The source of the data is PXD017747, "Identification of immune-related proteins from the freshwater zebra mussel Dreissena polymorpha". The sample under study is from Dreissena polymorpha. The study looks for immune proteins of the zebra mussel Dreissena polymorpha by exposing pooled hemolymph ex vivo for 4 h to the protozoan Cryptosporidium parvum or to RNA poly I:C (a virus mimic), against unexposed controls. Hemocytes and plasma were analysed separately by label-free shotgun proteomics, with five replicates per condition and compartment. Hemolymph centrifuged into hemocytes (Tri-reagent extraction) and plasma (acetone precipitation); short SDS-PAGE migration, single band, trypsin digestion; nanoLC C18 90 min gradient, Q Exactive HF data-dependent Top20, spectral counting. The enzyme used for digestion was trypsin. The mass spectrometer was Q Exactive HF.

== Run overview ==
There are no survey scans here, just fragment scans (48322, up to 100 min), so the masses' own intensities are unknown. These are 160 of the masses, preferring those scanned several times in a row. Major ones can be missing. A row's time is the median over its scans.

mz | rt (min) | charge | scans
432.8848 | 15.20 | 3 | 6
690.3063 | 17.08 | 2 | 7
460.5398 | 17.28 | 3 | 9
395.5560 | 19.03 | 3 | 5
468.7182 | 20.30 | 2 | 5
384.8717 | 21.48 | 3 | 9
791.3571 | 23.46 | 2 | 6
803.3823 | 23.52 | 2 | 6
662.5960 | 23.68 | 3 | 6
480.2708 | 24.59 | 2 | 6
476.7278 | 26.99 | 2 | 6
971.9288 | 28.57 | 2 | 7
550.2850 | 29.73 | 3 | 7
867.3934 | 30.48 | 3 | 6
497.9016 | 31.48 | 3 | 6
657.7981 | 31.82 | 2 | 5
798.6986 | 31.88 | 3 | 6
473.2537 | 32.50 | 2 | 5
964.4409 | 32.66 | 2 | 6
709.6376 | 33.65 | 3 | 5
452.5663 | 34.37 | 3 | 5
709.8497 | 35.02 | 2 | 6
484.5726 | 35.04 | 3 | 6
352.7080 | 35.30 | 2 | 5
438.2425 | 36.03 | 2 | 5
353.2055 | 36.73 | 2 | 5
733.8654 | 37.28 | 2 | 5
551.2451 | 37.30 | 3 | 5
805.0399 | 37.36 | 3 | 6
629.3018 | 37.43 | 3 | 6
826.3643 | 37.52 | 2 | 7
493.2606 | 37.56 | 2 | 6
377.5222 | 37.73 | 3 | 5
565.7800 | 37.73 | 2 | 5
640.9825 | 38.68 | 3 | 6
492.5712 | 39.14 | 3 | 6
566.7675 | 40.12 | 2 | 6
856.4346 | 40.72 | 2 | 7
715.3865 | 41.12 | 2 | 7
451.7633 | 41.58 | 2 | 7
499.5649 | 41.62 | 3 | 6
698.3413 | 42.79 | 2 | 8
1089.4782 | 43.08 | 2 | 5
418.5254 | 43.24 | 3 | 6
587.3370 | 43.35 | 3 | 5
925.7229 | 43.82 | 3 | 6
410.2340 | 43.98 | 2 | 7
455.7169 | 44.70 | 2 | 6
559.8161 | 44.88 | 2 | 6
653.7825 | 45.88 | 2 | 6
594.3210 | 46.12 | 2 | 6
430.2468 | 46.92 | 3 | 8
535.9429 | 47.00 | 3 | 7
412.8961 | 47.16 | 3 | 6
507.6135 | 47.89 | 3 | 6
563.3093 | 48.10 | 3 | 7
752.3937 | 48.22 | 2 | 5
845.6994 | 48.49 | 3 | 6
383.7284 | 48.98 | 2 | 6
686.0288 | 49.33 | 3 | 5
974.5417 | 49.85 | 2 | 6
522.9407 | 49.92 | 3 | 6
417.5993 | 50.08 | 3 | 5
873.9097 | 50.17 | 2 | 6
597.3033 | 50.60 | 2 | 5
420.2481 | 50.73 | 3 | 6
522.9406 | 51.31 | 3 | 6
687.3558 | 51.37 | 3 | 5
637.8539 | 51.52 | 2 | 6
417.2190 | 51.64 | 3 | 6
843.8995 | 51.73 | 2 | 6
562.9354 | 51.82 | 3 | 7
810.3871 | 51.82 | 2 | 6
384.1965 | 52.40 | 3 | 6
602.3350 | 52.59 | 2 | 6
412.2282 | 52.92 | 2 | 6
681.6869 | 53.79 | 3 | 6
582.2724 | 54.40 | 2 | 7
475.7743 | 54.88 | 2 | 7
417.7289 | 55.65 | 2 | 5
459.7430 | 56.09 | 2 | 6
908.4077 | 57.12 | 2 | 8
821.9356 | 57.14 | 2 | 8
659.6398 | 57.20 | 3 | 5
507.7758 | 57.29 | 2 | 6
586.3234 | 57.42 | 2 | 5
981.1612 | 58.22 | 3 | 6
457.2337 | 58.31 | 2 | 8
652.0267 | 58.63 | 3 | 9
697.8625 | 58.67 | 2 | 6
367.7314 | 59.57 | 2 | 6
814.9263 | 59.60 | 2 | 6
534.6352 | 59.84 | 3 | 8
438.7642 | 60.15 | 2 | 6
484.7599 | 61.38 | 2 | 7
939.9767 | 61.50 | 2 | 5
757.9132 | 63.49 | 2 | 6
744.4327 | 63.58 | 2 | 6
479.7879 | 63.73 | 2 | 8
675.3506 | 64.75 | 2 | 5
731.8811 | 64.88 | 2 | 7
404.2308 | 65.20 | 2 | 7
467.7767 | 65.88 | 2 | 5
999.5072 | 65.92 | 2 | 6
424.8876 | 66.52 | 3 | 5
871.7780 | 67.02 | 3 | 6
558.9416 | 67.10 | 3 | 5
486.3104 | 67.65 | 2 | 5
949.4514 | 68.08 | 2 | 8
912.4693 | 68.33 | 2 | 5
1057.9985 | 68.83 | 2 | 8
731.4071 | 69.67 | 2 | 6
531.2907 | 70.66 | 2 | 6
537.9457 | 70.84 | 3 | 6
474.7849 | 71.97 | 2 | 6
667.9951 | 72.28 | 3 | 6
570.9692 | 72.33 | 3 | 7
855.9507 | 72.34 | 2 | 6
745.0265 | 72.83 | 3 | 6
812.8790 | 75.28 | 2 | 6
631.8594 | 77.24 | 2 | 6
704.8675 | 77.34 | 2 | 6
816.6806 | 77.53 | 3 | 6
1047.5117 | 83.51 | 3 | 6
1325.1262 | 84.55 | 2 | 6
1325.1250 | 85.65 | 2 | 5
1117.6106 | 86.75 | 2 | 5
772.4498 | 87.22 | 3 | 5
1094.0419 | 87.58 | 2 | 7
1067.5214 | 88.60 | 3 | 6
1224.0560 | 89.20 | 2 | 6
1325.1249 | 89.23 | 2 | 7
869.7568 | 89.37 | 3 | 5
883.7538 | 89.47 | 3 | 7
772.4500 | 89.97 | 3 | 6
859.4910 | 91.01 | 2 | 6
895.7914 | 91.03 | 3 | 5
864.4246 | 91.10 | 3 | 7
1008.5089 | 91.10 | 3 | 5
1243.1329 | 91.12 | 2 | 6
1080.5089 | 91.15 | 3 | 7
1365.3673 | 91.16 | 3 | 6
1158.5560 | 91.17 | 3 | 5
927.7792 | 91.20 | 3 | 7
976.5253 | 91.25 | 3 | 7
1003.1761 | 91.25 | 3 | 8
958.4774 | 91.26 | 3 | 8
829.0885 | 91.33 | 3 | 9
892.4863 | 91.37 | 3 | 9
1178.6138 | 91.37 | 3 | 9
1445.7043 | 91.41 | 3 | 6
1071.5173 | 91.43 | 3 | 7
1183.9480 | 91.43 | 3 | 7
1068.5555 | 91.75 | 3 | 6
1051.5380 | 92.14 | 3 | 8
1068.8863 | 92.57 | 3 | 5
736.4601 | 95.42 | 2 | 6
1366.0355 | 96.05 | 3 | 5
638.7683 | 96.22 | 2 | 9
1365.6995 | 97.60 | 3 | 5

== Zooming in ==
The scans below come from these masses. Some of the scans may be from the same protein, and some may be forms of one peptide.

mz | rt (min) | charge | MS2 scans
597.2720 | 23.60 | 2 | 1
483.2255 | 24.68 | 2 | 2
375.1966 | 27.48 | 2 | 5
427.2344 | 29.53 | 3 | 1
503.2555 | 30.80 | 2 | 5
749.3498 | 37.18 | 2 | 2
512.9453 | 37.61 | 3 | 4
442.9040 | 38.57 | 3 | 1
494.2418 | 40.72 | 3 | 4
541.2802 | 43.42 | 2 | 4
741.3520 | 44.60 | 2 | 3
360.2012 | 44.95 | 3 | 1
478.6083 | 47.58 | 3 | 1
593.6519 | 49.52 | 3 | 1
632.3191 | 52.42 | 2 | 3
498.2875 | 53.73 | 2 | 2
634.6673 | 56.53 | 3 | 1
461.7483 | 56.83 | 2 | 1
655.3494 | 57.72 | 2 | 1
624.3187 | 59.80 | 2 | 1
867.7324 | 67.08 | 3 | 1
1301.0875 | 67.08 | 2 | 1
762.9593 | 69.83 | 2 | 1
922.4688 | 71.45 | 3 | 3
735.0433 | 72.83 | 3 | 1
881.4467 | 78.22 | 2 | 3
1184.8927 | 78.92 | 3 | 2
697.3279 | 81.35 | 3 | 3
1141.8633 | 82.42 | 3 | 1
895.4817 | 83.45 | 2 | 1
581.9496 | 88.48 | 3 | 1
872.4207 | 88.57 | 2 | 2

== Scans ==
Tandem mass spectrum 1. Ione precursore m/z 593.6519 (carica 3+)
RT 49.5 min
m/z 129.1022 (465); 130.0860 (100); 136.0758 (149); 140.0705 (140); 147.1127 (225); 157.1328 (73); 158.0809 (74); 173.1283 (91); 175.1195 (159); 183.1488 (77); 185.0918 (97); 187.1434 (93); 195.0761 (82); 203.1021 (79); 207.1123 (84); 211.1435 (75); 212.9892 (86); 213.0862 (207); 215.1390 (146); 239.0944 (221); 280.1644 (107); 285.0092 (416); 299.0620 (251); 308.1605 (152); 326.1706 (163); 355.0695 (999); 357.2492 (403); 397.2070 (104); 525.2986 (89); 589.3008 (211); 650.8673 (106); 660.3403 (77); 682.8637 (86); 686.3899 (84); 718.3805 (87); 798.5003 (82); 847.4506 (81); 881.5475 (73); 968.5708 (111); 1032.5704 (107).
ID: ETLAGM[Oxidation]KSM[Oxidation]ITNLPLK (90%)
Labelled peaks: 129.1022 y1-18, 130.0860 y1-17, 147.1127 y1, 203.1021 a2, 213.0862 b2-18, 326.1706 b3-18, 357.2492 y3, 397.2070 b4-18, 650.8673 y12-64(2+), 682.8637 y12(2+), 718.3805 y13(2+), 798.5003 y7, 968.5708 y9-64, 1032.5704 y9

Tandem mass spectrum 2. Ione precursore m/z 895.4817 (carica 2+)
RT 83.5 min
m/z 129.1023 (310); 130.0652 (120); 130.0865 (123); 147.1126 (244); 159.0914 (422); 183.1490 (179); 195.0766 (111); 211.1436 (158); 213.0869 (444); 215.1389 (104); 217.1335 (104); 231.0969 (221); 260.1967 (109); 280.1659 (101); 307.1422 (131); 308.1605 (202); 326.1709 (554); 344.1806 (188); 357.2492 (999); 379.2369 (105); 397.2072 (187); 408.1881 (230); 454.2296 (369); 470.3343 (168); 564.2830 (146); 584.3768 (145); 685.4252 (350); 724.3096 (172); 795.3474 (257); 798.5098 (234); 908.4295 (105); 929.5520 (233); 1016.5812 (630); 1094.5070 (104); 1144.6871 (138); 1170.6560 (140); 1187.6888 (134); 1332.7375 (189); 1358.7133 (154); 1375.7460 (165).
Relative to scan 1, the neutral mass is about 11.01 Da heavier. Shared peaks include that scan's y1, y3 and y7.
ID: ETLAGMK[Carbamyl]SMITNLPLK (90%)
Labelled peaks: 129.1023 y1-18, 130.0865 y1-17, 147.1126 y1, 183.1490 int. LP-28, 211.1436 int. LP, 213.0869 b2-18, 215.1389 int. TL, 231.0969 b2, 260.1967 y2, 326.1709 b3-18, 344.1806 b3, 357.2492 y3, 397.2072 b4-18, 454.2296 b5-18, 470.3343 y4, 584.3768 y5, 685.4252 y6, 798.5098 y7, 929.5520 y8, 1016.5812 y9, 1170.6560 y10-17, 1187.6888 y10, 1358.7133 y12-17, 1375.7460 y12

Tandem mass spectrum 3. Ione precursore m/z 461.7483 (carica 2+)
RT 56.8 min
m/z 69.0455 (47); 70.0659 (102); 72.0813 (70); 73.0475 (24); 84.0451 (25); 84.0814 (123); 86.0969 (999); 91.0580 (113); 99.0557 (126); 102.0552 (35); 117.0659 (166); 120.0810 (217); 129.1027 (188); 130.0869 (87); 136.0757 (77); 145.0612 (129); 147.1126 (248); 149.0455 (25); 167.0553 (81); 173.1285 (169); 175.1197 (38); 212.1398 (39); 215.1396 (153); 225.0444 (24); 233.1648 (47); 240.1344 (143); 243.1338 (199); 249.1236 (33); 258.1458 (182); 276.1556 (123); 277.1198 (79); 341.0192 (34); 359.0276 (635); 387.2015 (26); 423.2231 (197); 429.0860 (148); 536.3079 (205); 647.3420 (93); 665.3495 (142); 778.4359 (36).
ID: GSLELFEK (99%)
Labelled peaks: 84.0451 Imm-E-18, 84.0814 Imm-K-17, 86.0969 Imm-L/I, 102.0552 Imm-E, 117.0659 a2, 120.0810 Imm-F, 129.1027 y1-18, 130.0869 y1-17, 145.0612 b2, 147.1126 y1, 215.1396 int. LE-28, 240.1344 b3-18, 243.1338 int. LE, 249.1236 int. FE-28, 258.1458 b3, 276.1556 y2, 277.1198 int. FE, 423.2231 y3, 536.3079 y4, 647.3420 b6, 665.3495 y5, 778.4359 y6

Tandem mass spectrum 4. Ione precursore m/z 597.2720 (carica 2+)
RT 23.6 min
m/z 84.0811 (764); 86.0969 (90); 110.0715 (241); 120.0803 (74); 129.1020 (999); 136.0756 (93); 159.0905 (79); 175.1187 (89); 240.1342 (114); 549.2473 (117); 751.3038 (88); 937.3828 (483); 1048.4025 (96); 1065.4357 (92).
ID: KQWSDNMER (99%)
Labelled peaks: 84.0811 Imm-K-17, 159.0905 Imm-W, 175.1187 y1, 240.1342 b2-17, 549.2473 y4, 751.3038 y6, 937.3828 y7, 1065.4357 y8

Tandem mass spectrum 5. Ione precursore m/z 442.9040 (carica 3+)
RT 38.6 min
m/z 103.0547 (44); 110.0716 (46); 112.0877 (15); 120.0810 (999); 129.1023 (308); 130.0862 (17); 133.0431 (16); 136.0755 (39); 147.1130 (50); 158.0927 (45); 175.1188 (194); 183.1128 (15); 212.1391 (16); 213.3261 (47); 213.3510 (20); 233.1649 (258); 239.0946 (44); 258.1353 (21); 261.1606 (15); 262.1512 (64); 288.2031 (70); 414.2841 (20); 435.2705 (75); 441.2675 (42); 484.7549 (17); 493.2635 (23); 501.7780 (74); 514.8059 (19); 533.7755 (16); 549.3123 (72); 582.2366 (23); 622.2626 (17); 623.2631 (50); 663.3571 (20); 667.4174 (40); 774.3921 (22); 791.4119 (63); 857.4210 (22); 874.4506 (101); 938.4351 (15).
ID: FIKM[Oxidation]QNNFLR (99%)
Labelled peaks: 112.0877 Imm-R-17, 120.0810 Imm-F, 158.0927 y1-17, 175.1188 y1, 233.1649 a2, 261.1606 b2, 288.2031 y2, 435.2705 y3, 501.7780 y8-64(2+), 533.7755 y8(2+), 549.3123 y4, 663.3571 y5, 774.3921 y6-17, 791.4119 y6, 874.4506 y7-64

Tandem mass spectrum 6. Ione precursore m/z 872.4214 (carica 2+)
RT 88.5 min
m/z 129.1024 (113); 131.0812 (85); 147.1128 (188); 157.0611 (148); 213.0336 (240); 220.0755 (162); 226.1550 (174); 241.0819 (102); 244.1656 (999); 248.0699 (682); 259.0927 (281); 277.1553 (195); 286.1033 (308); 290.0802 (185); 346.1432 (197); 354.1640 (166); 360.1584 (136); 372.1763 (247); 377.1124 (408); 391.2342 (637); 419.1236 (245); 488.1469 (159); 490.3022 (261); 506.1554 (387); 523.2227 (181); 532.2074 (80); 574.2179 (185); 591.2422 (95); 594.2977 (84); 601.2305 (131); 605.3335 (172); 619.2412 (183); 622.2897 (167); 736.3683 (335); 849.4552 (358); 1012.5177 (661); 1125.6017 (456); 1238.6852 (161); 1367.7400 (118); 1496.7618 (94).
ID: SC[Carbamidomethyl]EELLYIMDVFPK (99%)
Labelled peaks: 129.1024 y1-18, 147.1128 y1, 220.0755 a2, 226.1550 y2-18, 241.0819 int. EE-18, 244.1656 y2, 248.0699 b2, 259.0927 int. EE, 277.1553 int. LY, 290.0802 int. C[Carbamidomethyl]E, 346.1432 int. MDV, 354.1640 int. EEL-18, 360.1584 int. IMD, 372.1763 int. EEL, 377.1124 b3, 391.2342 y3, 419.1236 int. C[Carbamidomethyl]EE, 488.1469 b4-18, 490.3022 y4, 506.1554 b4, 523.2227 int. YIMD, 532.2074 int. C[Carbamidomethyl]EEL, 591.2422 a5, 601.2305 b5-18, 605.3335 y5, 619.2412 b5, 736.3683 y6, 849.4552 y7, 1012.5177 y8, 1125.6017 y9, 1238.6852 y10, 1367.7400 y11, 1496.7618 y12

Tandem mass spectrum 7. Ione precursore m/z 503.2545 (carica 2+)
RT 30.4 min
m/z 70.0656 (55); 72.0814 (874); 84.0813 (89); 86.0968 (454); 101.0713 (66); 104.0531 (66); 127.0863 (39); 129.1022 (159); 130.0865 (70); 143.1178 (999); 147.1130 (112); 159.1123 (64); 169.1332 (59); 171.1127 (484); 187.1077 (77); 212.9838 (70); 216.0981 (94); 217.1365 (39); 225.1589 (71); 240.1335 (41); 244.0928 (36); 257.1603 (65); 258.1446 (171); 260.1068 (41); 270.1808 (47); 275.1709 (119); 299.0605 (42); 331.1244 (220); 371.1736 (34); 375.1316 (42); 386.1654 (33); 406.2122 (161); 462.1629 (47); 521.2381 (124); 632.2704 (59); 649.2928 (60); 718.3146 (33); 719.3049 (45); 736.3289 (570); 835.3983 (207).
ID: GLVSQDMQK (99%)
Labelled peaks: 72.0814 Imm-V, 84.0813 Imm-K-17, 86.0968 Imm-L/I, 101.0713 Imm-Q, 104.0531 Imm-M, 129.1022 y1-18, 130.0865 y1-17, 143.1178 a2, 147.1130 y1, 159.1123 int. VS-28, 171.1127 b2, 187.1077 int. VS, 216.0981 int. SQ, 244.0928 int. QD, 257.1603 y2-18, 258.1446 y2-17, 260.1068 int. MQ, 270.1808 b3, 275.1709 y2, 331.1244 int. SQD, 375.1316 int. QDM, 406.2122 y3, 462.1629 int. SQDM, 521.2381 y4, 632.2704 y5-17, 649.2928 y5, 718.3146 y6-18, 719.3049 y6-17, 736.3289 y6, 835.3983 y7

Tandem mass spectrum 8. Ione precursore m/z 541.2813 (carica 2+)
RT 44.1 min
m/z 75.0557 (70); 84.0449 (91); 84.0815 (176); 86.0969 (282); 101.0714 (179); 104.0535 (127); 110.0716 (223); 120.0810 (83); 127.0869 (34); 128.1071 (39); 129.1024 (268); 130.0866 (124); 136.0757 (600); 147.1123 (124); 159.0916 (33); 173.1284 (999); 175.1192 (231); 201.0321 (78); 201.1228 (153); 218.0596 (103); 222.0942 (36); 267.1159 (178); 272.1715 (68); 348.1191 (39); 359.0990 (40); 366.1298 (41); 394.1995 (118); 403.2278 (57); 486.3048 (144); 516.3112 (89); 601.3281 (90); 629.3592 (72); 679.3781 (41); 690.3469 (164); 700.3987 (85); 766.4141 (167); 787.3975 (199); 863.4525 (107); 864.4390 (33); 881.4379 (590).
ID: TVDSYIVER (99%)
Labelled peaks: 84.0449 Imm-E-18, 86.0969 Imm-L/I, 136.0757 Imm-Y, 173.1284 a2, 175.1192 y1, 201.1228 b2, 348.1191 int. DSY-18, 366.1298 int. DSY, 403.2278 y3, 516.3112 y4, 679.3781 y5, 766.4141 y6, 881.4379 y7

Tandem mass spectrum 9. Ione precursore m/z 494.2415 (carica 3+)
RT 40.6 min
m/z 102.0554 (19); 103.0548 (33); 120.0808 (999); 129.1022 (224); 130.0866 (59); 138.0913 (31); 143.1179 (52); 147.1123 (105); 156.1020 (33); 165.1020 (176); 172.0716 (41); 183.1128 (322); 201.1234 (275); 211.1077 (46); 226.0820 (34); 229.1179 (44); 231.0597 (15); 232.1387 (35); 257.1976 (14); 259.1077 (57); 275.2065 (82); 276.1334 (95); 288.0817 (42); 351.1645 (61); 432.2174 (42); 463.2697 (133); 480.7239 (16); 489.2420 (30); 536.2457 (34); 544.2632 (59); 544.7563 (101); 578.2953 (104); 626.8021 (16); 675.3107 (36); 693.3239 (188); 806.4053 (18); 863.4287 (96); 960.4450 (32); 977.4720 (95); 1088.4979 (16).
ID: EVFQNGLDDGMKK (99%)
Labelled peaks: 102.0554 a1, 120.0808 Imm-F, 129.1022 y1-18, 130.0866 y1-17, 147.1123 y1, 172.0716 int. NG, 201.1234 a2, 211.1077 b2-18, 229.1179 b2, 231.0597 int. DD, 232.1387 y4(2+), 257.1976 y2-18, 275.2065 y2, 276.1334 int. FQ, 288.0817 int. DDG, 432.2174 y8(2+), 463.2697 y4, 480.7239 y9-17(2+), 489.2420 y9(2+), 544.2632 y10-18(2+), 544.7563 y10-17(2+), 578.2953 y5, 626.8021 y11(2+), 675.3107 b6, 693.3239 y6, 806.4053 y7, 863.4287 y8, 960.4450 y9-17, 977.4720 y9, 1088.4979 y10-17

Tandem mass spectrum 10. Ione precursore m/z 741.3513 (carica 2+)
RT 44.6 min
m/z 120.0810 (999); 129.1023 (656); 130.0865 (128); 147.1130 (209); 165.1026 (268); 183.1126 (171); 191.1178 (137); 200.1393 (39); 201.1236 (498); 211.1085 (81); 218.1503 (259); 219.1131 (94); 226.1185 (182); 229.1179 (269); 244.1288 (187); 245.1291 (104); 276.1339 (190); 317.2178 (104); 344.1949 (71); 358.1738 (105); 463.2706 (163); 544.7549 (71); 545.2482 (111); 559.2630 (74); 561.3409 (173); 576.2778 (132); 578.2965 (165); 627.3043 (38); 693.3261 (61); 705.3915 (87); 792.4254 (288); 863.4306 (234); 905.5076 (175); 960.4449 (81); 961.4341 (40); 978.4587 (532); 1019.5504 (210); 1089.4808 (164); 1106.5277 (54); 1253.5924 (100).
Against scan 9, the neutral mass is about 0.99 Da heavier. The peaks in common include that scan's b2, y1, y4, y5, y6 and y8. Shifted by that mass, divided by the ion's charge: that scan's y9 to 978.4587, y11(2+) to 627.3043.
ID: EVFQN[Deamidated]GLDDGMKK (99%)
Labelled peaks: 120.0810 Imm-F, 129.1023 y1-18, 130.0865 y1-17, 147.1130 y1, 201.1236 a2, 211.1085 b2-18, 229.1179 b2, 276.1339 int. FQ, 358.1738 b3-18, 463.2706 y4, 544.7549 y10-18(2+), 545.2482 y10-17(2+), 578.2965 y5, 627.3043 y11(2+), 693.3261 y6, 863.4306 y8, 960.4449 y9-18, 961.4341 y9-17, 978.4587 y9, 1089.4808 y10-17, 1106.5277 y10, 1253.5924 y11

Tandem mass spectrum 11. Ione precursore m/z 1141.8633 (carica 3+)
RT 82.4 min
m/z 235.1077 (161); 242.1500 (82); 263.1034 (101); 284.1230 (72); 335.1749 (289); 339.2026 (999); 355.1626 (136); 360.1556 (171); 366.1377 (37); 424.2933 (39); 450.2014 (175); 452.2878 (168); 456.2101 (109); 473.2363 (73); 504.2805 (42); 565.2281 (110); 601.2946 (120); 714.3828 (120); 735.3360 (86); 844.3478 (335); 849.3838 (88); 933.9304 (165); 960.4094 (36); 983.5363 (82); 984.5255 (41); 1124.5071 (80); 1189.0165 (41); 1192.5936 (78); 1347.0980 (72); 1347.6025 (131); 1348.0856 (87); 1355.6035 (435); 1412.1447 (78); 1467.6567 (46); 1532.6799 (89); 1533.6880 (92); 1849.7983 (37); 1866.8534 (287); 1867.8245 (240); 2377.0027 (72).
ID: DFPLQLPQETLC[Carbamidomethyl]DPTC[Carbamidomethyl]REVFQNGLDDGMK (90%)
Labelled peaks: 235.1077 a2, 242.1500 int. LQ, 263.1034 b2, 335.1749 y3, 339.2026 int. PLQ, 355.1626 int. PQE, 360.1556 b3, 450.2014 y4, 452.2878 int. PLQL, 456.2101 int. PQET, 473.2363 b4, 565.2281 y5, 601.2946 b5, 714.3828 b6, 735.3360 y7, 849.3838 y8, 933.9304 y16(2+), 960.4094 y9-17, 1124.5071 y10, 1347.0980 y23-17(2+), 1347.6025 y23-17(2+) 13C, 1355.6035 y23(2+), 1412.1447 y24(2+), 1467.6567 y25-17(2+), 1866.8534 y16

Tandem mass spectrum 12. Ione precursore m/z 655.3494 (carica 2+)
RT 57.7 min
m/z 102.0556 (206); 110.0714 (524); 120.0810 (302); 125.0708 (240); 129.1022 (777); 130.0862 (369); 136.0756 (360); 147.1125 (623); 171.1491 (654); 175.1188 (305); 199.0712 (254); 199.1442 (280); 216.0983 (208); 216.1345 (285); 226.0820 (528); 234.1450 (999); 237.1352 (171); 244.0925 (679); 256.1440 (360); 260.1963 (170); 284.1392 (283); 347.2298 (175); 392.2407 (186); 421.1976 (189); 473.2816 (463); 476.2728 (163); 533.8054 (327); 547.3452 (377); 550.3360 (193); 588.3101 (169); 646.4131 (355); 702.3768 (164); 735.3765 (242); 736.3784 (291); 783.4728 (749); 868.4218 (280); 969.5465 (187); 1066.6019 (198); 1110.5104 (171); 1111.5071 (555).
ID: no confident match

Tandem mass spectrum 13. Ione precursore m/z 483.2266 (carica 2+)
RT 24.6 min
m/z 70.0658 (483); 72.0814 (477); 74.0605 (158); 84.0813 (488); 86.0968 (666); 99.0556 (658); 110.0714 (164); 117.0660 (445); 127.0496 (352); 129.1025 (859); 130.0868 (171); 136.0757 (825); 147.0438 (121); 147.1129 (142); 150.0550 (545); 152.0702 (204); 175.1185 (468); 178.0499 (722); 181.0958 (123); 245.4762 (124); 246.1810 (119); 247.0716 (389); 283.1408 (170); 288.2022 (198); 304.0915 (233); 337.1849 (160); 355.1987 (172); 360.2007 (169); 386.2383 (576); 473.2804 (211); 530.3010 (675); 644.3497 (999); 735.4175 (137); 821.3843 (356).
ID: not identified

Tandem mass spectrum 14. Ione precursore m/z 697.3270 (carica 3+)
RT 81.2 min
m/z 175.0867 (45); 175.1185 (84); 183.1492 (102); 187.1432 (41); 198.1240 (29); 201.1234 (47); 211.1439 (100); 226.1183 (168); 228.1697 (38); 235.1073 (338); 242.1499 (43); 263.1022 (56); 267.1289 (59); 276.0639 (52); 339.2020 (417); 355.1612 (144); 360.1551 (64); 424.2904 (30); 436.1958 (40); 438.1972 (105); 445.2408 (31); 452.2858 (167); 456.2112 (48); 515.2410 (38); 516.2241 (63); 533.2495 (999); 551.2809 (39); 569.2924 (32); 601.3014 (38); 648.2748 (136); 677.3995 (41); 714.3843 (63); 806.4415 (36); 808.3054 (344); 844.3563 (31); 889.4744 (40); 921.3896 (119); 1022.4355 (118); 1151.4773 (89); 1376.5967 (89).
Against scan 11, the neutral mass is about 1333.61 Da lighter. Shared peaks include that scan's b2, b3, b5 and b6. Moved by the same mass, divided by the ion's charge: scan 11's y16 to 533.2495 (y4 here), y16(2+) to 267.1289 (y4(2+) here).
ID: DFPLQLPQETLC[Carbamidomethyl]DPTC[Carbamidomethyl]R (99%)
Labelled peaks: 175.1185 y1, 183.1492 int. PL-28, 198.1240 int. PQ-28, 211.1439 int. PL, 226.1183 int. PQ, 235.1073 a2, 242.1499 int. LQ, 263.1022 b2, 267.1289 y4(2+), 276.0639 int. C[Carbamidomethyl]D, 339.2020 int. PLQ, 355.1612 int. PQE, 360.1551 b3, 436.1958 y3, 452.2858 int. PLQL, 456.2112 int. PQET, 515.2410 y4-18, 516.2241 y4-17, 533.2495 y4, 569.2924 int. PQETL, 601.3014 b5, 648.2748 y5, 677.3995 int. PLQLPQ, 714.3843 b6, 808.3054 y6, 921.3896 y7, 1022.4355 y8, 1151.4773 y9, 1376.5967 y11

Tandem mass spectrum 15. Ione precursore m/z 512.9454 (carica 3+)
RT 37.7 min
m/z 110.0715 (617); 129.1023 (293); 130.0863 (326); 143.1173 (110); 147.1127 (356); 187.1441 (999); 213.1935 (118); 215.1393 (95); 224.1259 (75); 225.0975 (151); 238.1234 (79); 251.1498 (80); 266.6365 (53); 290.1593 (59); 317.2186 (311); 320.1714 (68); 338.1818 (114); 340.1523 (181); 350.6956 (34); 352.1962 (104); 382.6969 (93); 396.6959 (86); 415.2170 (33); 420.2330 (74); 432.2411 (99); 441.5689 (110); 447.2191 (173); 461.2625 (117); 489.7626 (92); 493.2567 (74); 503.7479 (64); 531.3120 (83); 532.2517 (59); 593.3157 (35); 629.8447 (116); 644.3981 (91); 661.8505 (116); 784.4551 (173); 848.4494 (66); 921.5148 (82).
ID: TLHSIHGM[Oxidation]IVDGLK (99%)
Labelled peaks: 110.0715 Imm-H, 129.1023 y1-18, 130.0863 y1-17, 147.1127 y1, 187.1441 a2, 215.1393 b2, 225.0975 int. HS, 251.1498 int. LH, 317.2186 y3, 320.1714 int. LHS-18, 338.1818 int. LHS, 352.1962 b3, 415.2170 y4-17, 432.2411 y4, 441.5689 y12(3+), 447.2191 b8(2+), 461.2625 y9-64(2+), 493.2567 y9(2+), 531.3120 y5, 593.3157 y11(2+), 629.8447 y12-64(2+), 644.3981 y6, 661.8505 y12(2+), 784.4551 y8-64, 848.4494 y8, 921.5148 y9-64

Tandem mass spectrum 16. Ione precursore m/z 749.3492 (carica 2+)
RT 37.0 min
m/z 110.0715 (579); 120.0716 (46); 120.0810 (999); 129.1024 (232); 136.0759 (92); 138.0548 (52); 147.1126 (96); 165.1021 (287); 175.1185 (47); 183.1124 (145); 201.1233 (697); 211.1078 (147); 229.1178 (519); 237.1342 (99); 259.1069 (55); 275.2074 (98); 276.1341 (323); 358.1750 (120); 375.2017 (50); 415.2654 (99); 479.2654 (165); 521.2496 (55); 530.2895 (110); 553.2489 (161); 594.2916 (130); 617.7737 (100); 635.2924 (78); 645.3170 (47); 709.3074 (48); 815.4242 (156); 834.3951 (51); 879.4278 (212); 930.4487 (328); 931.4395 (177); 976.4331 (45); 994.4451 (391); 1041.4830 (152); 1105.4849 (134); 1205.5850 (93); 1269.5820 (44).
Relative to scan 10, the neutral mass is about 16.00 Da heavier. Shared peaks include that scan's b2 and y1. Moved by the same mass: that scan's y4 to 479.2654, y5 to 594.2916, y8 to 879.4278, y9 to 994.4451, y11 to 1269.5820.
ID: EVFQN[Deamidated]GLDDGM[Oxidation]KK (99%)
Labelled peaks: 120.0810 Imm-F, 129.1024 y1-18, 147.1126 y1, 201.1233 a2, 211.1078 b2-18, 229.1178 b2, 275.2074 y2, 276.1341 int. FQ, 358.1750 b3-18, 375.2017 int. VFQ, 415.2654 y4-64, 479.2654 y4, 530.2895 y5-64, 553.2489 y10-17(2+), 594.2916 y5, 635.2924 y11(2+), 645.3170 y6-64, 815.4242 y8-64, 879.4278 y8, 930.4487 y9-64, 976.4331 y9-18, 994.4451 y9, 1105.4849 y10-17, 1205.5850 y11-64, 1269.5820 y11

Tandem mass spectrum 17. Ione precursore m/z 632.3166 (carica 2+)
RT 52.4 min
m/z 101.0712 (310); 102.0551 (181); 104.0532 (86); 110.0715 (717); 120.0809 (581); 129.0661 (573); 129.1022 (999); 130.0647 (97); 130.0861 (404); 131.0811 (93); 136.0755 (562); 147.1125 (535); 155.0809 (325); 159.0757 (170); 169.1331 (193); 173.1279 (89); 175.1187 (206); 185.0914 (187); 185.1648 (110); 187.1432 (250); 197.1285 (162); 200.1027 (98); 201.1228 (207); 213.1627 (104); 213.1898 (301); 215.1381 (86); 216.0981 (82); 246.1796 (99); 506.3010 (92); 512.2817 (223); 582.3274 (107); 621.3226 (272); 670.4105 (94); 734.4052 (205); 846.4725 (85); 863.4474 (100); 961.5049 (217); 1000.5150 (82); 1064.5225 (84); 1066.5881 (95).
ID: GAASNELDM[Oxidation]IVK (99%)
Labelled peaks: 101.0712 a2, 102.0551 Imm-E, 104.0532 Imm-M, 129.0661 b2, 129.1022 y1-18, 130.0861 y1-17, 147.1125 y1, 200.1027 b3, 246.1796 y2, 506.3010 y4, 621.3226 y5, 670.4105 y6-64, 734.4052 y6, 863.4474 y7, 1064.5225 y9

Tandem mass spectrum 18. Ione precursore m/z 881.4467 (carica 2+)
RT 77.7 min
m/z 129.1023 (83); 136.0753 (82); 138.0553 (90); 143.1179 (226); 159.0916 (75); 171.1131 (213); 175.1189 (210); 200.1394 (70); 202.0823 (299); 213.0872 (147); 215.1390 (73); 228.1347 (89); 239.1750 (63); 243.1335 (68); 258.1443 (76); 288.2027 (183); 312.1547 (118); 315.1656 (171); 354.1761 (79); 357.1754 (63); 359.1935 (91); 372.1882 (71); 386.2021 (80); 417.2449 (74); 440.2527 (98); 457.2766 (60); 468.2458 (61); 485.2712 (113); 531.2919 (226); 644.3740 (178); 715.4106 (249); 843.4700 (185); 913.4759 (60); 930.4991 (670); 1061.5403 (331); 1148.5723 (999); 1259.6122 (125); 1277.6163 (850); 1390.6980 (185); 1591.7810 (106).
ID: AVSNLESMSQALNELR (99%)
Labelled peaks: 143.1179 a2, 171.1131 b2, 175.1189 y1, 200.1394 int. NL-28, 202.0823 int. SN, 215.1390 int. LE-28, 228.1347 int. NL, 243.1335 int. LE, 258.1443 b3, 288.2027 y2, 315.1656 int. SNL, 354.1761 b4-18, 357.1754 int. NLE, 372.1882 b4, 417.2449 y3, 457.2766 a5, 468.2458 b5-17, 485.2712 b5, 531.2919 y4, 644.3740 y5, 715.4106 y6, 843.4700 y7, 913.4759 y8-17, 930.4991 y8, 1061.5403 y9, 1148.5723 y10, 1259.6122 y11-18, 1277.6163 y11, 1390.6980 y12, 1591.7810 y14

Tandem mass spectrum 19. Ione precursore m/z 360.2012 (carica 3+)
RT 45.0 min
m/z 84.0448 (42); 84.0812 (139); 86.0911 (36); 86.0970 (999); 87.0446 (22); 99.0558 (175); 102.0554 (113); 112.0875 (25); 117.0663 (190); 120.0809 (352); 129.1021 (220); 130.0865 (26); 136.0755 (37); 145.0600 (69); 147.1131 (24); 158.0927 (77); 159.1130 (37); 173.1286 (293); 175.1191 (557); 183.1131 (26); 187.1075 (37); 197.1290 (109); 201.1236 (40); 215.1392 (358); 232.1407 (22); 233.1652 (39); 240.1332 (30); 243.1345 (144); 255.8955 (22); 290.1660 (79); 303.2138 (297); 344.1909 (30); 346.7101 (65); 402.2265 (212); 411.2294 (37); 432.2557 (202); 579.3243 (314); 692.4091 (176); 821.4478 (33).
Compared with scan 3, the neutral mass is about 156.10 Da heavier. Recurring here: that scan's b2. Moved by the same mass: scan 3's y1 to 303.2138 (y2 here), y2 to 432.2557 (y3 here), y3 to 579.3243 (y4 here), y4 to 692.4091 (y5 here), y5 to 821.4478 (y6 here).
ID: GSLELFEKR (99%)
Labelled peaks: 84.0448 Imm-E-18, 84.0812 Imm-K-17, 86.0970 Imm-L/I, 102.0554 Imm-E, 112.0875 Imm-R-17, 117.0663 a2, 120.0809 Imm-F, 145.0600 b2, 158.0927 y1-17, 173.1286 int. SL-28, 175.1191 y1, 183.1131 int. SL-18, 201.1236 int. SL, 215.1392 int. LE-28, 240.1332 b3-18, 243.1345 int. LE, 290.1660 y4(2+), 303.2138 y2, 346.7101 y5(2+), 402.2265 y6-18(2+), 411.2294 y6(2+), 432.2557 y3, 579.3243 y4, 692.4091 y5, 821.4478 y6

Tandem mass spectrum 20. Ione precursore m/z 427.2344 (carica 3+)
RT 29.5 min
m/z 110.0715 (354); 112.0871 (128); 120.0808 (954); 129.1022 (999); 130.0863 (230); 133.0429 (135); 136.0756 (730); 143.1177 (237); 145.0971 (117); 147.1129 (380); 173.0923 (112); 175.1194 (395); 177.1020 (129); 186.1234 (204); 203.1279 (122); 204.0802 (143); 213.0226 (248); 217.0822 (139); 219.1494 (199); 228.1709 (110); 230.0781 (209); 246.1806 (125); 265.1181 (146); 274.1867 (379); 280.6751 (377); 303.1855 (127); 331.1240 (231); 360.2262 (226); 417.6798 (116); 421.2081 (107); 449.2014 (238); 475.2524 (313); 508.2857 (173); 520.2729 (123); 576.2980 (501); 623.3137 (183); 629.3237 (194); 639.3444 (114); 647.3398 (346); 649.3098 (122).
ID: VKEYLATDNVK (99%)
Labelled peaks: 129.1022 y1-18, 130.0863 y1-17, 136.0756 Imm-Y, 147.1129 y1, 228.1709 b2, 246.1806 y2, 331.1240 int. TDN, 360.2262 y3, 421.2081 int. KEY, 475.2524 y4, 520.2729 b4, 576.2980 y5, 629.3237 y6-18, 647.3398 y6

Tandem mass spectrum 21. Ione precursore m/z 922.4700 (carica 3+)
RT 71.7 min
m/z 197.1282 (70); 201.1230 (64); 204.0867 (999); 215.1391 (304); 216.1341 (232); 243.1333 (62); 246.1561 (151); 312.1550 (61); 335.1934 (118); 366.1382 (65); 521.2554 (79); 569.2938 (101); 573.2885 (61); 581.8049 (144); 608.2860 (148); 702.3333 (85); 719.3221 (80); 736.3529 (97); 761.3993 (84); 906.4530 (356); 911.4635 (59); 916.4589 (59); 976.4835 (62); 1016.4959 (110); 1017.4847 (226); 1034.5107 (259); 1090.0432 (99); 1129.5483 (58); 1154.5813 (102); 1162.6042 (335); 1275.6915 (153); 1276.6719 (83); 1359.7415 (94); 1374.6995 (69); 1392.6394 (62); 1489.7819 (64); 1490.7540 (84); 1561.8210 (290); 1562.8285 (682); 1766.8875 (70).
ID: EISKEDLEANFDVIKQGIQSGESTK (99%)
Labelled peaks: 201.1230 int. IS, 215.1391 a2, 216.1341 int. SK, 243.1333 b2, 312.1550 b3-18, 335.1934 y3, 521.2554 y5, 569.2938 b5-18, 573.2885 y11-17(2+), 581.8049 y11(2+), 608.2860 y6, 702.3333 b6, 719.3221 y7-17, 736.3529 y7, 906.4530 y9, 911.4635 y17(2+), 916.4589 precursor-18(3+), 1016.4959 y10-18, 1017.4847 y10-17, 1034.5107 y10, 1090.0432 y20(2+), 1129.5483 b10, 1154.5813 y21(2+), 1162.6042 y11, 1275.6915 y12, 1489.7819 y14

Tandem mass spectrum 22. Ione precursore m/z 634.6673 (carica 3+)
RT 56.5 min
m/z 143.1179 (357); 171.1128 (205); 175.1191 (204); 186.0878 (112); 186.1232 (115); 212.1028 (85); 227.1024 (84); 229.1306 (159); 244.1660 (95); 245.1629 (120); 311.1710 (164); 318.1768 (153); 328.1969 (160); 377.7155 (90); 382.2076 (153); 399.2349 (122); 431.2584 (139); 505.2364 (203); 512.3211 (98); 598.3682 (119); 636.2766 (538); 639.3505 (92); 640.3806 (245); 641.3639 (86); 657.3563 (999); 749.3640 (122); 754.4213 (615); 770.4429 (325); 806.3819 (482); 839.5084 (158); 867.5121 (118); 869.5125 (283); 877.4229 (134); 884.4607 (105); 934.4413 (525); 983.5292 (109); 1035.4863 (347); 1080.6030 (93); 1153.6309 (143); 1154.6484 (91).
ID: LRELQNLTGAGIMNSER (99%)
Labelled peaks: 143.1179 int. GI-28, 171.1128 int. GI, 175.1191 y1, 186.0878 int. GAG, 377.7155 b6(2+), 382.2076 b3-17, 399.2349 b3, 505.2364 y4, 512.3211 b4, 636.2766 y5, 640.3806 b5, 749.3640 y6, 754.4213 b6, 806.3819 y7, 839.5084 a7, 867.5121 b7, 877.4229 y8, 934.4413 y9, 1035.4863 y10, 1153.6309 b11

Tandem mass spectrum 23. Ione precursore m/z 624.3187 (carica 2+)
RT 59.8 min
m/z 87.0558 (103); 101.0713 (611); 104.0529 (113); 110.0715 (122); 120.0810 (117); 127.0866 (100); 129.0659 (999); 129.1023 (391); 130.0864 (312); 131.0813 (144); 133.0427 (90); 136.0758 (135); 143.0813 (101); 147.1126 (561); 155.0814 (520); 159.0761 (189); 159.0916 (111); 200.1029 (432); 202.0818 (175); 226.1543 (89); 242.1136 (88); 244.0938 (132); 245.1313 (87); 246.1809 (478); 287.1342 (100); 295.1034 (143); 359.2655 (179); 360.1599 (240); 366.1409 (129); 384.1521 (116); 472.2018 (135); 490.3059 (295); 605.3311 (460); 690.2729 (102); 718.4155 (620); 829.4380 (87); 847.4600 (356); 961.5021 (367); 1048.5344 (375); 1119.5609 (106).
Against scan 17, the neutral mass is about 16.00 Da lighter. Recurring here: scan 17's b2, b3, y1 and y2. Moved by the same mass: that scan's y4 to 490.3059, y5 to 605.3311, y6 to 718.4155, y7 to 847.4600, y9 to 1048.5344.
ID: GAASNELDMIVK (99%)
Labelled peaks: 87.0558 Imm-N, 101.0713 a2, 104.0529 Imm-M, 129.0659 b2, 129.1023 y1-18, 130.0864 y1-17, 131.0813 int. AS-28, 143.0813 int. AA, 147.1126 y1, 159.0761 int. AS, 200.1029 b3, 202.0818 int. SN, 244.0938 int. NE, 245.1313 int. MI, 246.1809 y2, 287.1342 b4, 359.2655 y3, 360.1599 int. LDM, 384.1521 b5-17, 472.2018 int. NELD, 490.3059 y4, 605.3311 y5, 718.4155 y6, 847.4600 y7, 961.5021 y8, 1048.5344 y9, 1119.5609 y10

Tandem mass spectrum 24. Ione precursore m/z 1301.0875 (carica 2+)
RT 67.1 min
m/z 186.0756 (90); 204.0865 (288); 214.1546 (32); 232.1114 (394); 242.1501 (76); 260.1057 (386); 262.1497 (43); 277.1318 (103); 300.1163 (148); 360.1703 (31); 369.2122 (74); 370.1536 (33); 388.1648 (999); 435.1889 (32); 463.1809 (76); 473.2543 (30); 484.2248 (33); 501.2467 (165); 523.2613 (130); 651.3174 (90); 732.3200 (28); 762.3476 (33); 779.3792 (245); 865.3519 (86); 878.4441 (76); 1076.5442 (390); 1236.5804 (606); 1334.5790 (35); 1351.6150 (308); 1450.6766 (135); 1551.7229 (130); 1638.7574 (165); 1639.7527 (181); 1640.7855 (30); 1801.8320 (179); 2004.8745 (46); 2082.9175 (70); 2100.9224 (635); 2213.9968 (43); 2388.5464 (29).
ID: C[Carbamidomethyl]VQLPSDYSTVDC[Carbamidomethyl]PTVQQNFSR (99%)
Labelled peaks: 214.1546 int. QL-28, 232.1114 a2, 242.1501 int. QL, 260.1057 b2, 262.1497 y2, 300.1163 int. PSD, 360.1703 a3, 370.1536 b3-18, 388.1648 b3, 463.1809 int. PSDY, 473.2543 a4, 484.2248 b4-17, 501.2467 b4, 523.2613 y4, 651.3174 y5, 762.3476 y6-17, 779.3792 y6, 878.4441 y7, 1076.5442 y9, 1236.5804 y10, 1334.5790 y11-17, 1351.6150 y11, 1450.6766 y12, 1551.7229 y13, 1638.7574 y14, 1639.7527 y14 13C, 1801.8320 y15, 2082.9175 y18-18, 2100.9224 y18, 2213.9968 y19

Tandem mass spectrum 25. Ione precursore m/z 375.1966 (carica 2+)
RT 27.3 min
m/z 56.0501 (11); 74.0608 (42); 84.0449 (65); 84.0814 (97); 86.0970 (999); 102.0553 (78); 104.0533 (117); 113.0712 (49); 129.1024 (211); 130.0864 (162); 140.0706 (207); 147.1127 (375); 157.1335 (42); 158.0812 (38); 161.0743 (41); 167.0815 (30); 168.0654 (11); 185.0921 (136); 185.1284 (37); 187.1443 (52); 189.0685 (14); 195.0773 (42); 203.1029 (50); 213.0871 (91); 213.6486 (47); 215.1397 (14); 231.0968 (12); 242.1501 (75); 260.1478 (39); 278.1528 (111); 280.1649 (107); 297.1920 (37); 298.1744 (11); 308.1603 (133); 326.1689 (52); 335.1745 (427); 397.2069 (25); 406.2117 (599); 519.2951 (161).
Compared with scan 2, the neutral mass is about 1040.57 Da lighter. Shared peaks include that scan's b2 and y1. Moved by the same mass: scan 2's y12 to 335.1745 (y3 here).
ID: ETLAGMK (98%)
Labelled peaks: 74.0608 Imm-T, 84.0449 Imm-E-18, 84.0814 Imm-K-17, 86.0970 Imm-L/I, 102.0553 a1, 104.0533 Imm-M, 129.1024 y1-18, 130.0864 y1-17, 147.1127 y1, 157.1335 int. LA-28, 161.0743 int. GM-28, 185.1284 int. LA, 187.1443 int. TL-28, 189.0685 int. GM, 203.1029 a2, 213.0871 b2-18, 215.1397 int. TL, 231.0968 b2, 242.1501 int. LAG, 260.1478 y5(2+), 278.1528 y2, 326.1689 b3-18, 335.1745 y3, 397.2069 b4-18, 406.2117 y4, 519.2951 y5

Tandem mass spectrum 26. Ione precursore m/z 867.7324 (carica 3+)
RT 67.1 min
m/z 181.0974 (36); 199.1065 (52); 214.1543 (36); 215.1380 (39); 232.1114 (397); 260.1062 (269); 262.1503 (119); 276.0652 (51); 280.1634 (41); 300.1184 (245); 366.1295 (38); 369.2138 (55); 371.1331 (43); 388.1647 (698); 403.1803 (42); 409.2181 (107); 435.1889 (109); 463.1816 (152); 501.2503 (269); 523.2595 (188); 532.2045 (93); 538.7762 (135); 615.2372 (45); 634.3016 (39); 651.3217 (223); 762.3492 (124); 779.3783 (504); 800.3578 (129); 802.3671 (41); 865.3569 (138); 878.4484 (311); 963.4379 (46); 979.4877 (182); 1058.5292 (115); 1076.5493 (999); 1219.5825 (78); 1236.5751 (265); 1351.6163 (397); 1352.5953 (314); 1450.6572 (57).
The same neutral mass as scan 24, in a different charge state and at about the same time. Shared peaks include that scan's y4, y5, y6, y7, y9, y10, y11 and y12.
ID: C[Carbamidomethyl]VQLPSDYSTVDC[Carbamidomethyl]PTVQQNFSR (99%)
Labelled peaks: 181.0974 int. PT-18, 199.1065 int. PT, 232.1114 a2, 260.1062 b2, 262.1503 y2, 276.0652 int. DC[Carbamidomethyl], 300.1184 int. PSD, 366.1295 int. SDY, 371.1331 b3-17, 388.1647 b3, 403.1803 int. STVD, 409.2181 y3, 463.1816 int. PSDY, 501.2503 b4, 523.2595 y4, 538.7762 y9(2+), 634.3016 y5-17, 651.3217 y5, 762.3492 y6-17, 779.3783 y6, 800.3578 b7, 878.4484 y7, 979.4877 y8, 1058.5292 y9-18, 1076.5493 y9, 1236.5751 y10, 1351.6163 y11, 1450.6572 y12

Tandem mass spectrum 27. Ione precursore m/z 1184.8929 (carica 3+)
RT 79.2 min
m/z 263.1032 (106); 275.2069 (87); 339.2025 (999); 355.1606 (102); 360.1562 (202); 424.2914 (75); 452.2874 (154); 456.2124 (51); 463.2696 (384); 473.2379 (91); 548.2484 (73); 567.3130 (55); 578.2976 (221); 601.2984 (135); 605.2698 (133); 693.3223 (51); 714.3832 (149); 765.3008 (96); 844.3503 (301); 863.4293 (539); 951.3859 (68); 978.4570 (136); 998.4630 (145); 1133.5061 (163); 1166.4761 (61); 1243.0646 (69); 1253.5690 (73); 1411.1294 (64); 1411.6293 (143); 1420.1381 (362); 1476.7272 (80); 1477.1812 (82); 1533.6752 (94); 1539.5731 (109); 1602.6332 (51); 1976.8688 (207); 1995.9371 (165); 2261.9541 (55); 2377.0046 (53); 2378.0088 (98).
Relative to scan 10, the neutral mass is about 2070.97 Da heavier. Recurring here: that scan's y4, y5, y6, y8, y9 and y11.
ID: DFPLQLPQETLC[Carbamidomethyl]DPTC[Carbamidomethyl]REVFQN[Deamidated]GLDDGMKK (90%)
Labelled peaks: 263.1032 b2, 275.2069 y2, 339.2025 int. PLQ, 355.1606 int. PQE, 360.1562 b3, 452.2874 int. PLQL, 456.2124 int. PQET, 463.2696 y4, 473.2379 b4, 578.2976 y5, 601.2984 b5, 693.3223 y6, 714.3832 b6, 863.4293 y8, 978.4570 y9, 998.4630 y17(2+), 1243.0646 y21(2+), 1253.5690 y11, 1411.1294 y24-18(2+), 1411.6293 y24-17(2+), 1420.1381 y24(2+), 1995.9371 y17

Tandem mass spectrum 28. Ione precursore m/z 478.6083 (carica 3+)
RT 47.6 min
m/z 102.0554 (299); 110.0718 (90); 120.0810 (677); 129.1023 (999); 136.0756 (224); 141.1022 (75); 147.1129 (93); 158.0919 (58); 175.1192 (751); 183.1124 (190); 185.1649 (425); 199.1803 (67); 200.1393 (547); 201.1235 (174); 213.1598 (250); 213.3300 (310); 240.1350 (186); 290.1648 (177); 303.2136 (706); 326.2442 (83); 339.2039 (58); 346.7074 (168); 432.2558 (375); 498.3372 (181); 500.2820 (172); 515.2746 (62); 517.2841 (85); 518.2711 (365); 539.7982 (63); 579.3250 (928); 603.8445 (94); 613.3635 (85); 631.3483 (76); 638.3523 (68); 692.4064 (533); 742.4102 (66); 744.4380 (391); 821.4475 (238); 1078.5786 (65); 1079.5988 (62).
Relative to scan 19, this peptide measures about 355.22 Da heavier. Recurring here: scan 19's y1, y2, y3, y4, y4(2+), y5, y5(2+) and y6. Shifted by that mass: that scan's b2 to 500.2820 (b5 here).
ID: NLKGSLELFEKR (99%)
Labelled peaks: 102.0554 Imm-E, 120.0810 Imm-F, 158.0919 y1-17, 175.1192 y1, 183.1124 int. SL-18, 200.1393 a2, 201.1235 int. SL, 290.1648 y4(2+), 303.2136 y2, 339.2039 b3-17, 346.7074 y5(2+), 432.2558 y3, 500.2820 b5, 539.7982 y9(2+), 579.3250 y4, 603.8445 y10(2+), 613.3635 b6, 692.4064 y5, 742.4102 b7, 821.4475 y6, 1078.5786 y9

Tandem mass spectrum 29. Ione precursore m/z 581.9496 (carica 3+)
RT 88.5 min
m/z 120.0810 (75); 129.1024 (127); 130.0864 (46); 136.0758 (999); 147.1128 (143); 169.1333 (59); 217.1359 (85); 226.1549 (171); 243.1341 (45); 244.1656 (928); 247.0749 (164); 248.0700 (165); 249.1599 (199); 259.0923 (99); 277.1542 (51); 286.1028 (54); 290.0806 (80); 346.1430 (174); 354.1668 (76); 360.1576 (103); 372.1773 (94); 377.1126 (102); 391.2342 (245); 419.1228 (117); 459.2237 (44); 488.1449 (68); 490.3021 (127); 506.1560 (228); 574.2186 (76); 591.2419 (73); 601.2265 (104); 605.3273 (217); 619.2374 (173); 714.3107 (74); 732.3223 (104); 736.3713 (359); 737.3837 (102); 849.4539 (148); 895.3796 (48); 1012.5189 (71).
Same neutral mass as scan 6, in a different charge state and at about the same time. Shared peaks include scan 6's y1, y2, y3, y4, y5, y6, y7 and y8.
ID: SC[Carbamidomethyl]EELLYIMDVFPK (99%)
Labelled peaks: 120.0810 Imm-F, 129.1024 y1-18, 130.0864 y1-17, 136.0758 Imm-Y, 147.1128 y1, 226.1549 y2-18, 243.1341 int. EL, 244.1656 y2, 247.0749 int. MD, 248.0700 b2, 249.1599 int. LY-28, 259.0923 int. EE, 277.1542 int. LY, 290.0806 int. C[Carbamidomethyl]E, 346.1430 int. MDV, 354.1668 int. EEL-18, 360.1576 int. IMD, 372.1773 int. EEL, 377.1126 b3, 391.2342 y3, 419.1228 int. C[Carbamidomethyl]EE, 459.2237 int. IMDV, 488.1449 b4-18, 490.3021 y4, 506.1560 b4, 591.2419 a5, 601.2265 b5-18, 605.3273 y5, 619.2374 b5, 714.3107 b6-18, 732.3223 b6, 736.3713 y6, 849.4539 y7, 895.3796 b7, 1012.5189 y8

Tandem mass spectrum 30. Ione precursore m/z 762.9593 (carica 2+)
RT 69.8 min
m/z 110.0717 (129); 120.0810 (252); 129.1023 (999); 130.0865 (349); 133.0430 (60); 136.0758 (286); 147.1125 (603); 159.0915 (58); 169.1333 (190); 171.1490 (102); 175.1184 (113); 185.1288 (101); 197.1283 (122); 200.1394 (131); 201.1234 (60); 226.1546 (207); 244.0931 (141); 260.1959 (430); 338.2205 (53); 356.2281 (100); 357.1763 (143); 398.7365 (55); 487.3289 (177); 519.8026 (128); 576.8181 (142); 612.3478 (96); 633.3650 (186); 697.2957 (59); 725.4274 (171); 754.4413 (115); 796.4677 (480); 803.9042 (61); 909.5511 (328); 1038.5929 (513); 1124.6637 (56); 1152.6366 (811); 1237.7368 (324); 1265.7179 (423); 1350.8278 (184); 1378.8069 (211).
ID: VLRNELALENLLK (75%)
Labelled peaks: 129.1023 y1-18, 130.0865 y1-17, 147.1125 y1, 185.1288 int. LA, 244.0931 int. NE, 260.1959 y2, 356.2281 y6-18(2+), 357.1763 int. NEL, 398.7365 b7(2+), 487.3289 y4, 519.8026 b9(2+), 576.8181 b10(2+), 612.3478 b5, 633.3650 b11(2+), 725.4274 b6, 754.4413 precursor-17(2+), 796.4677 b7, 909.5511 b8, 1038.5929 b9, 1152.6366 b10, 1265.7179 b11, 1378.8069 b12

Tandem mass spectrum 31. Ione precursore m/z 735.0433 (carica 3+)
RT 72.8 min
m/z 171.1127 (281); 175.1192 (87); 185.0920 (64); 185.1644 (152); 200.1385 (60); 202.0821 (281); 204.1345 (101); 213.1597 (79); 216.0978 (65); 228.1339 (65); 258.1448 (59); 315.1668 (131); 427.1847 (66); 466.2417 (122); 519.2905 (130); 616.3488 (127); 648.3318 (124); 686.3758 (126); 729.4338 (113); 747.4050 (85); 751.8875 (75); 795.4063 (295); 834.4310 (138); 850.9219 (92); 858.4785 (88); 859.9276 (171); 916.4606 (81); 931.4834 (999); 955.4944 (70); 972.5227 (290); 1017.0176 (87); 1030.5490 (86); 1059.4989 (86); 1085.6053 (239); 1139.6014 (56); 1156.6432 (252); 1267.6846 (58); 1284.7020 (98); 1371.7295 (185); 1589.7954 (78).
Against scan 18, this peptide measures about 441.23 Da heavier. Recurring here: that scan's b2 and b3. Shifted by that mass: that scan's y1 to 616.3488 (y5 here), y2 to 729.4338 (y6 here), y3 to 858.4785 (y7 here), y4 to 972.5227 (y8 here), y5 to 1085.6053 (y9 here).
ID: AVSNLESMSQALNELRQQGK (99%)
Labelled peaks: 171.1127 b2, 200.1385 int. NL-28, 202.0821 int. SN, 204.1345 y2, 216.0978 int. SQ, 228.1339 int. NL, 258.1448 b3, 315.1668 y3-17, 616.3488 y5, 686.3758 y12(2+), 729.4338 y6, 751.8875 y13(2+), 795.4063 y14(2+), 850.9219 y15-18(2+), 858.4785 y7, 859.9276 y15(2+), 916.4606 y16(2+), 955.4944 y8-17, 972.5227 y8, 1017.0176 y18(2+), 1085.6053 y9, 1156.6432 y10, 1267.6846 y11-17, 1284.7020 y11, 1371.7295 y12, 1589.7954 y14
Likely also present: VLSSDLSDNQLVPSVEGSSIR (3+), giving 175.1192 y1, 213.1597 b2, 519.2905 y5, 648.3318 y6, 834.4310 y8, 931.4834 y9, 1030.5490 y10, 1059.4989 b10

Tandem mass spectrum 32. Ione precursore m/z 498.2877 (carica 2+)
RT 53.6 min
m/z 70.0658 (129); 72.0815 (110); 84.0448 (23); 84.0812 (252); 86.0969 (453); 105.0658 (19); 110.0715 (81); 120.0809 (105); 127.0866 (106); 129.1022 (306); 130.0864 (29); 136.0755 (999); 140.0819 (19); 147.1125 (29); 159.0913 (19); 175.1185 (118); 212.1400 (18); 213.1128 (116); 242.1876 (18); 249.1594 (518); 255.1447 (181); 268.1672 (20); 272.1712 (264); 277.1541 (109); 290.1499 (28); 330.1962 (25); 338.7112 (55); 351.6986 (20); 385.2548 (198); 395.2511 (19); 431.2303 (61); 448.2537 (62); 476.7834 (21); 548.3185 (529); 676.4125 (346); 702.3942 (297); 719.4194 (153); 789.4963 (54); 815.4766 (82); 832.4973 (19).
ID: YLK[Carbamyl]YLPR (65%); or [Carbamyl]-YLKYLPR (25%)
The peaks do not settle the modification site.
Labelled peaks for the leading candidate: 70.0658 Imm-P, 86.0969 Imm-L/I, 136.0755 Imm-Y, 175.1185 y1, 249.1594 a2, 255.1447 y2-17, 272.1712 y2, 277.1541 b2, 351.6986 y5-17(2+), 385.2548 y3, 431.2303 b3-17, 448.2537 b3, 548.3185 y4, 702.3942 y5-17, 719.4194 y5, 815.4766 y6-17, 832.4973 y6

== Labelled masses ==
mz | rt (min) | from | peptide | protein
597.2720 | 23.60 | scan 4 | KQWSDNMER | Vinculin (A0A9D4N7T8)
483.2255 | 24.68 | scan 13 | unlabelled | -
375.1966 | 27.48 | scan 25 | ETLAGMK | Uncharacterized protein (A0A9D4LUD5)
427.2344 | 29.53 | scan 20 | VKEYLATDNVK | glutathione transferase (A0A9D4MI44)
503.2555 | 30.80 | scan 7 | GLVSQDMQK | Uncharacterized protein (A0A9D4LUD5)
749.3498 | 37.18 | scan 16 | EVFQN[Deamidated]GLDDGM[Oxidation]KK | Uncharacterized protein (A0A9D4LUD5)
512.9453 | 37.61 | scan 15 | TLHSIHGM[Oxidation]IVDGLK | Uncharacterized protein (A0A9D4LUD5)
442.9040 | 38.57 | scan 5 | FIKM[Oxidation]QNNFLR | Uncharacterized protein (A0A9D4GQT9)
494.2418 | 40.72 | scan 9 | EVFQNGLDDGMKK | Uncharacterized protein (A0A9D4LUD5)
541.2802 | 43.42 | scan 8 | TVDSYIVER | Uncharacterized protein (A0A9D4LUD5)
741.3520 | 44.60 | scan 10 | EVFQN[Deamidated]GLDDGMKK | Uncharacterized protein (A0A9D4LUD5)
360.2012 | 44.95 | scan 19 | GSLELFEKR | glutathione transferase (A0A9D4MI44)
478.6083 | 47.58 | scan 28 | NLKGSLELFEKR | glutathione transferase (A0A9D4MI44)
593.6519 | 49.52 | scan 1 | ETLAGM[Oxidation]KSM[Oxidation]ITNLPLK | Uncharacterized protein (A0A9D4LUD5)
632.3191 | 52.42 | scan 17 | GAASNELDM[Oxidation]IVK | 14-3-3 protein epsilon (A0A9D4S663)
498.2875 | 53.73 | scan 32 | YLK[Carbamyl]YLPR (site uncertain) | Uncharacterized protein (A0A9D4LUD5)
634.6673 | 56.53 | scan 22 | LRELQNLTGAGIMNSER | Vinculin (A0A9D4N7T8)
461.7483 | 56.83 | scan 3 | GSLELFEK | glutathione transferase (A0A9D4MI44)
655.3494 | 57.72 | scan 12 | unlabelled | -
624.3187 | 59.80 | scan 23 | GAASNELDMIVK | 14-3-3 protein epsilon (A0A9D4S663)
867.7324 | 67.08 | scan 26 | C[Carbamidomethyl]VQLPSDYSTVDC[Carbamidomethyl]PTVQQNFSR | Uncharacterized protein (A0A9D4LUD5)
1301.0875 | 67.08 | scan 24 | C[Carbamidomethyl]VQLPSDYSTVDC[Carbamidomethyl]PTVQQNFSR | Uncharacterized protein (A0A9D4LUD5)
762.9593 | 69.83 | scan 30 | VLRNELALENLLK (uncertain) | -
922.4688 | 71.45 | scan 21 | EISKEDLEANFDVIKQGIQSGESTK | Uncharacterized protein (A0A9D4LUD5)
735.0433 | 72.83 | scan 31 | AVSNLESMSQALNELRQQGK | Vinculin (A0A9D4N7T8)
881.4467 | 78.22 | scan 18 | AVSNLESMSQALNELR | Vinculin (A0A9D4N7T8)
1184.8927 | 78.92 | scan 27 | DFPLQLPQETLC[Carbamidomethyl]DPTC[Carbamidomethyl]REVFQN[Deamidated]GLDDGMKK | Uncharacterized protein (A0A9D4LUD5)
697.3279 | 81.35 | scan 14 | DFPLQLPQETLC[Carbamidomethyl]DPTC[Carbamidomethyl]R | Uncharacterized protein (A0A9D4LUD5)
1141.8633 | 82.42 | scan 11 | DFPLQLPQETLC[Carbamidomethyl]DPTC[Carbamidomethyl]REVFQNGLDDGMK | Uncharacterized protein (A0A9D4LUD5)
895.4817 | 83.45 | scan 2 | ETLAGMK[Carbamyl]SMITNLPLK | Uncharacterized protein (A0A9D4LUD5)
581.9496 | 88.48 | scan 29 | SC[Carbamidomethyl]EELLYIMDVFPK | Uncharacterized protein (A0A9D4LUD5)
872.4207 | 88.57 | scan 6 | SC[Carbamidomethyl]EELLYIMDVFPK | Uncharacterized protein (A0A9D4LUD5)

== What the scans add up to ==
- Scans 1, 2, 6, 7, 8, 9, 10, 11, 14, 15, 16, 21, 24, 25, 26, 27, 29 and 32: 13 peptides of Uncharacterized protein (DPMN_026951, A0A9D4LUD5). These scans cover residues 9-90, 107-122, 126-150, 249-257 and 285-298 of its 326 residues.
- Scans 3, 19, 20 and 28: 4 peptides of glutathione transferase (DPMN_000426, A0A9D4MI44). These scans cover residues 104-115 and 168-178 of its 190 residues.
- Scans 4, 18, 22 and 31: 4 peptides of Vinculin (DPMN_012852, A0A9D4N7T8). These scans cover residues 304-323, 340-356 and 574-582 of its 1009 residues.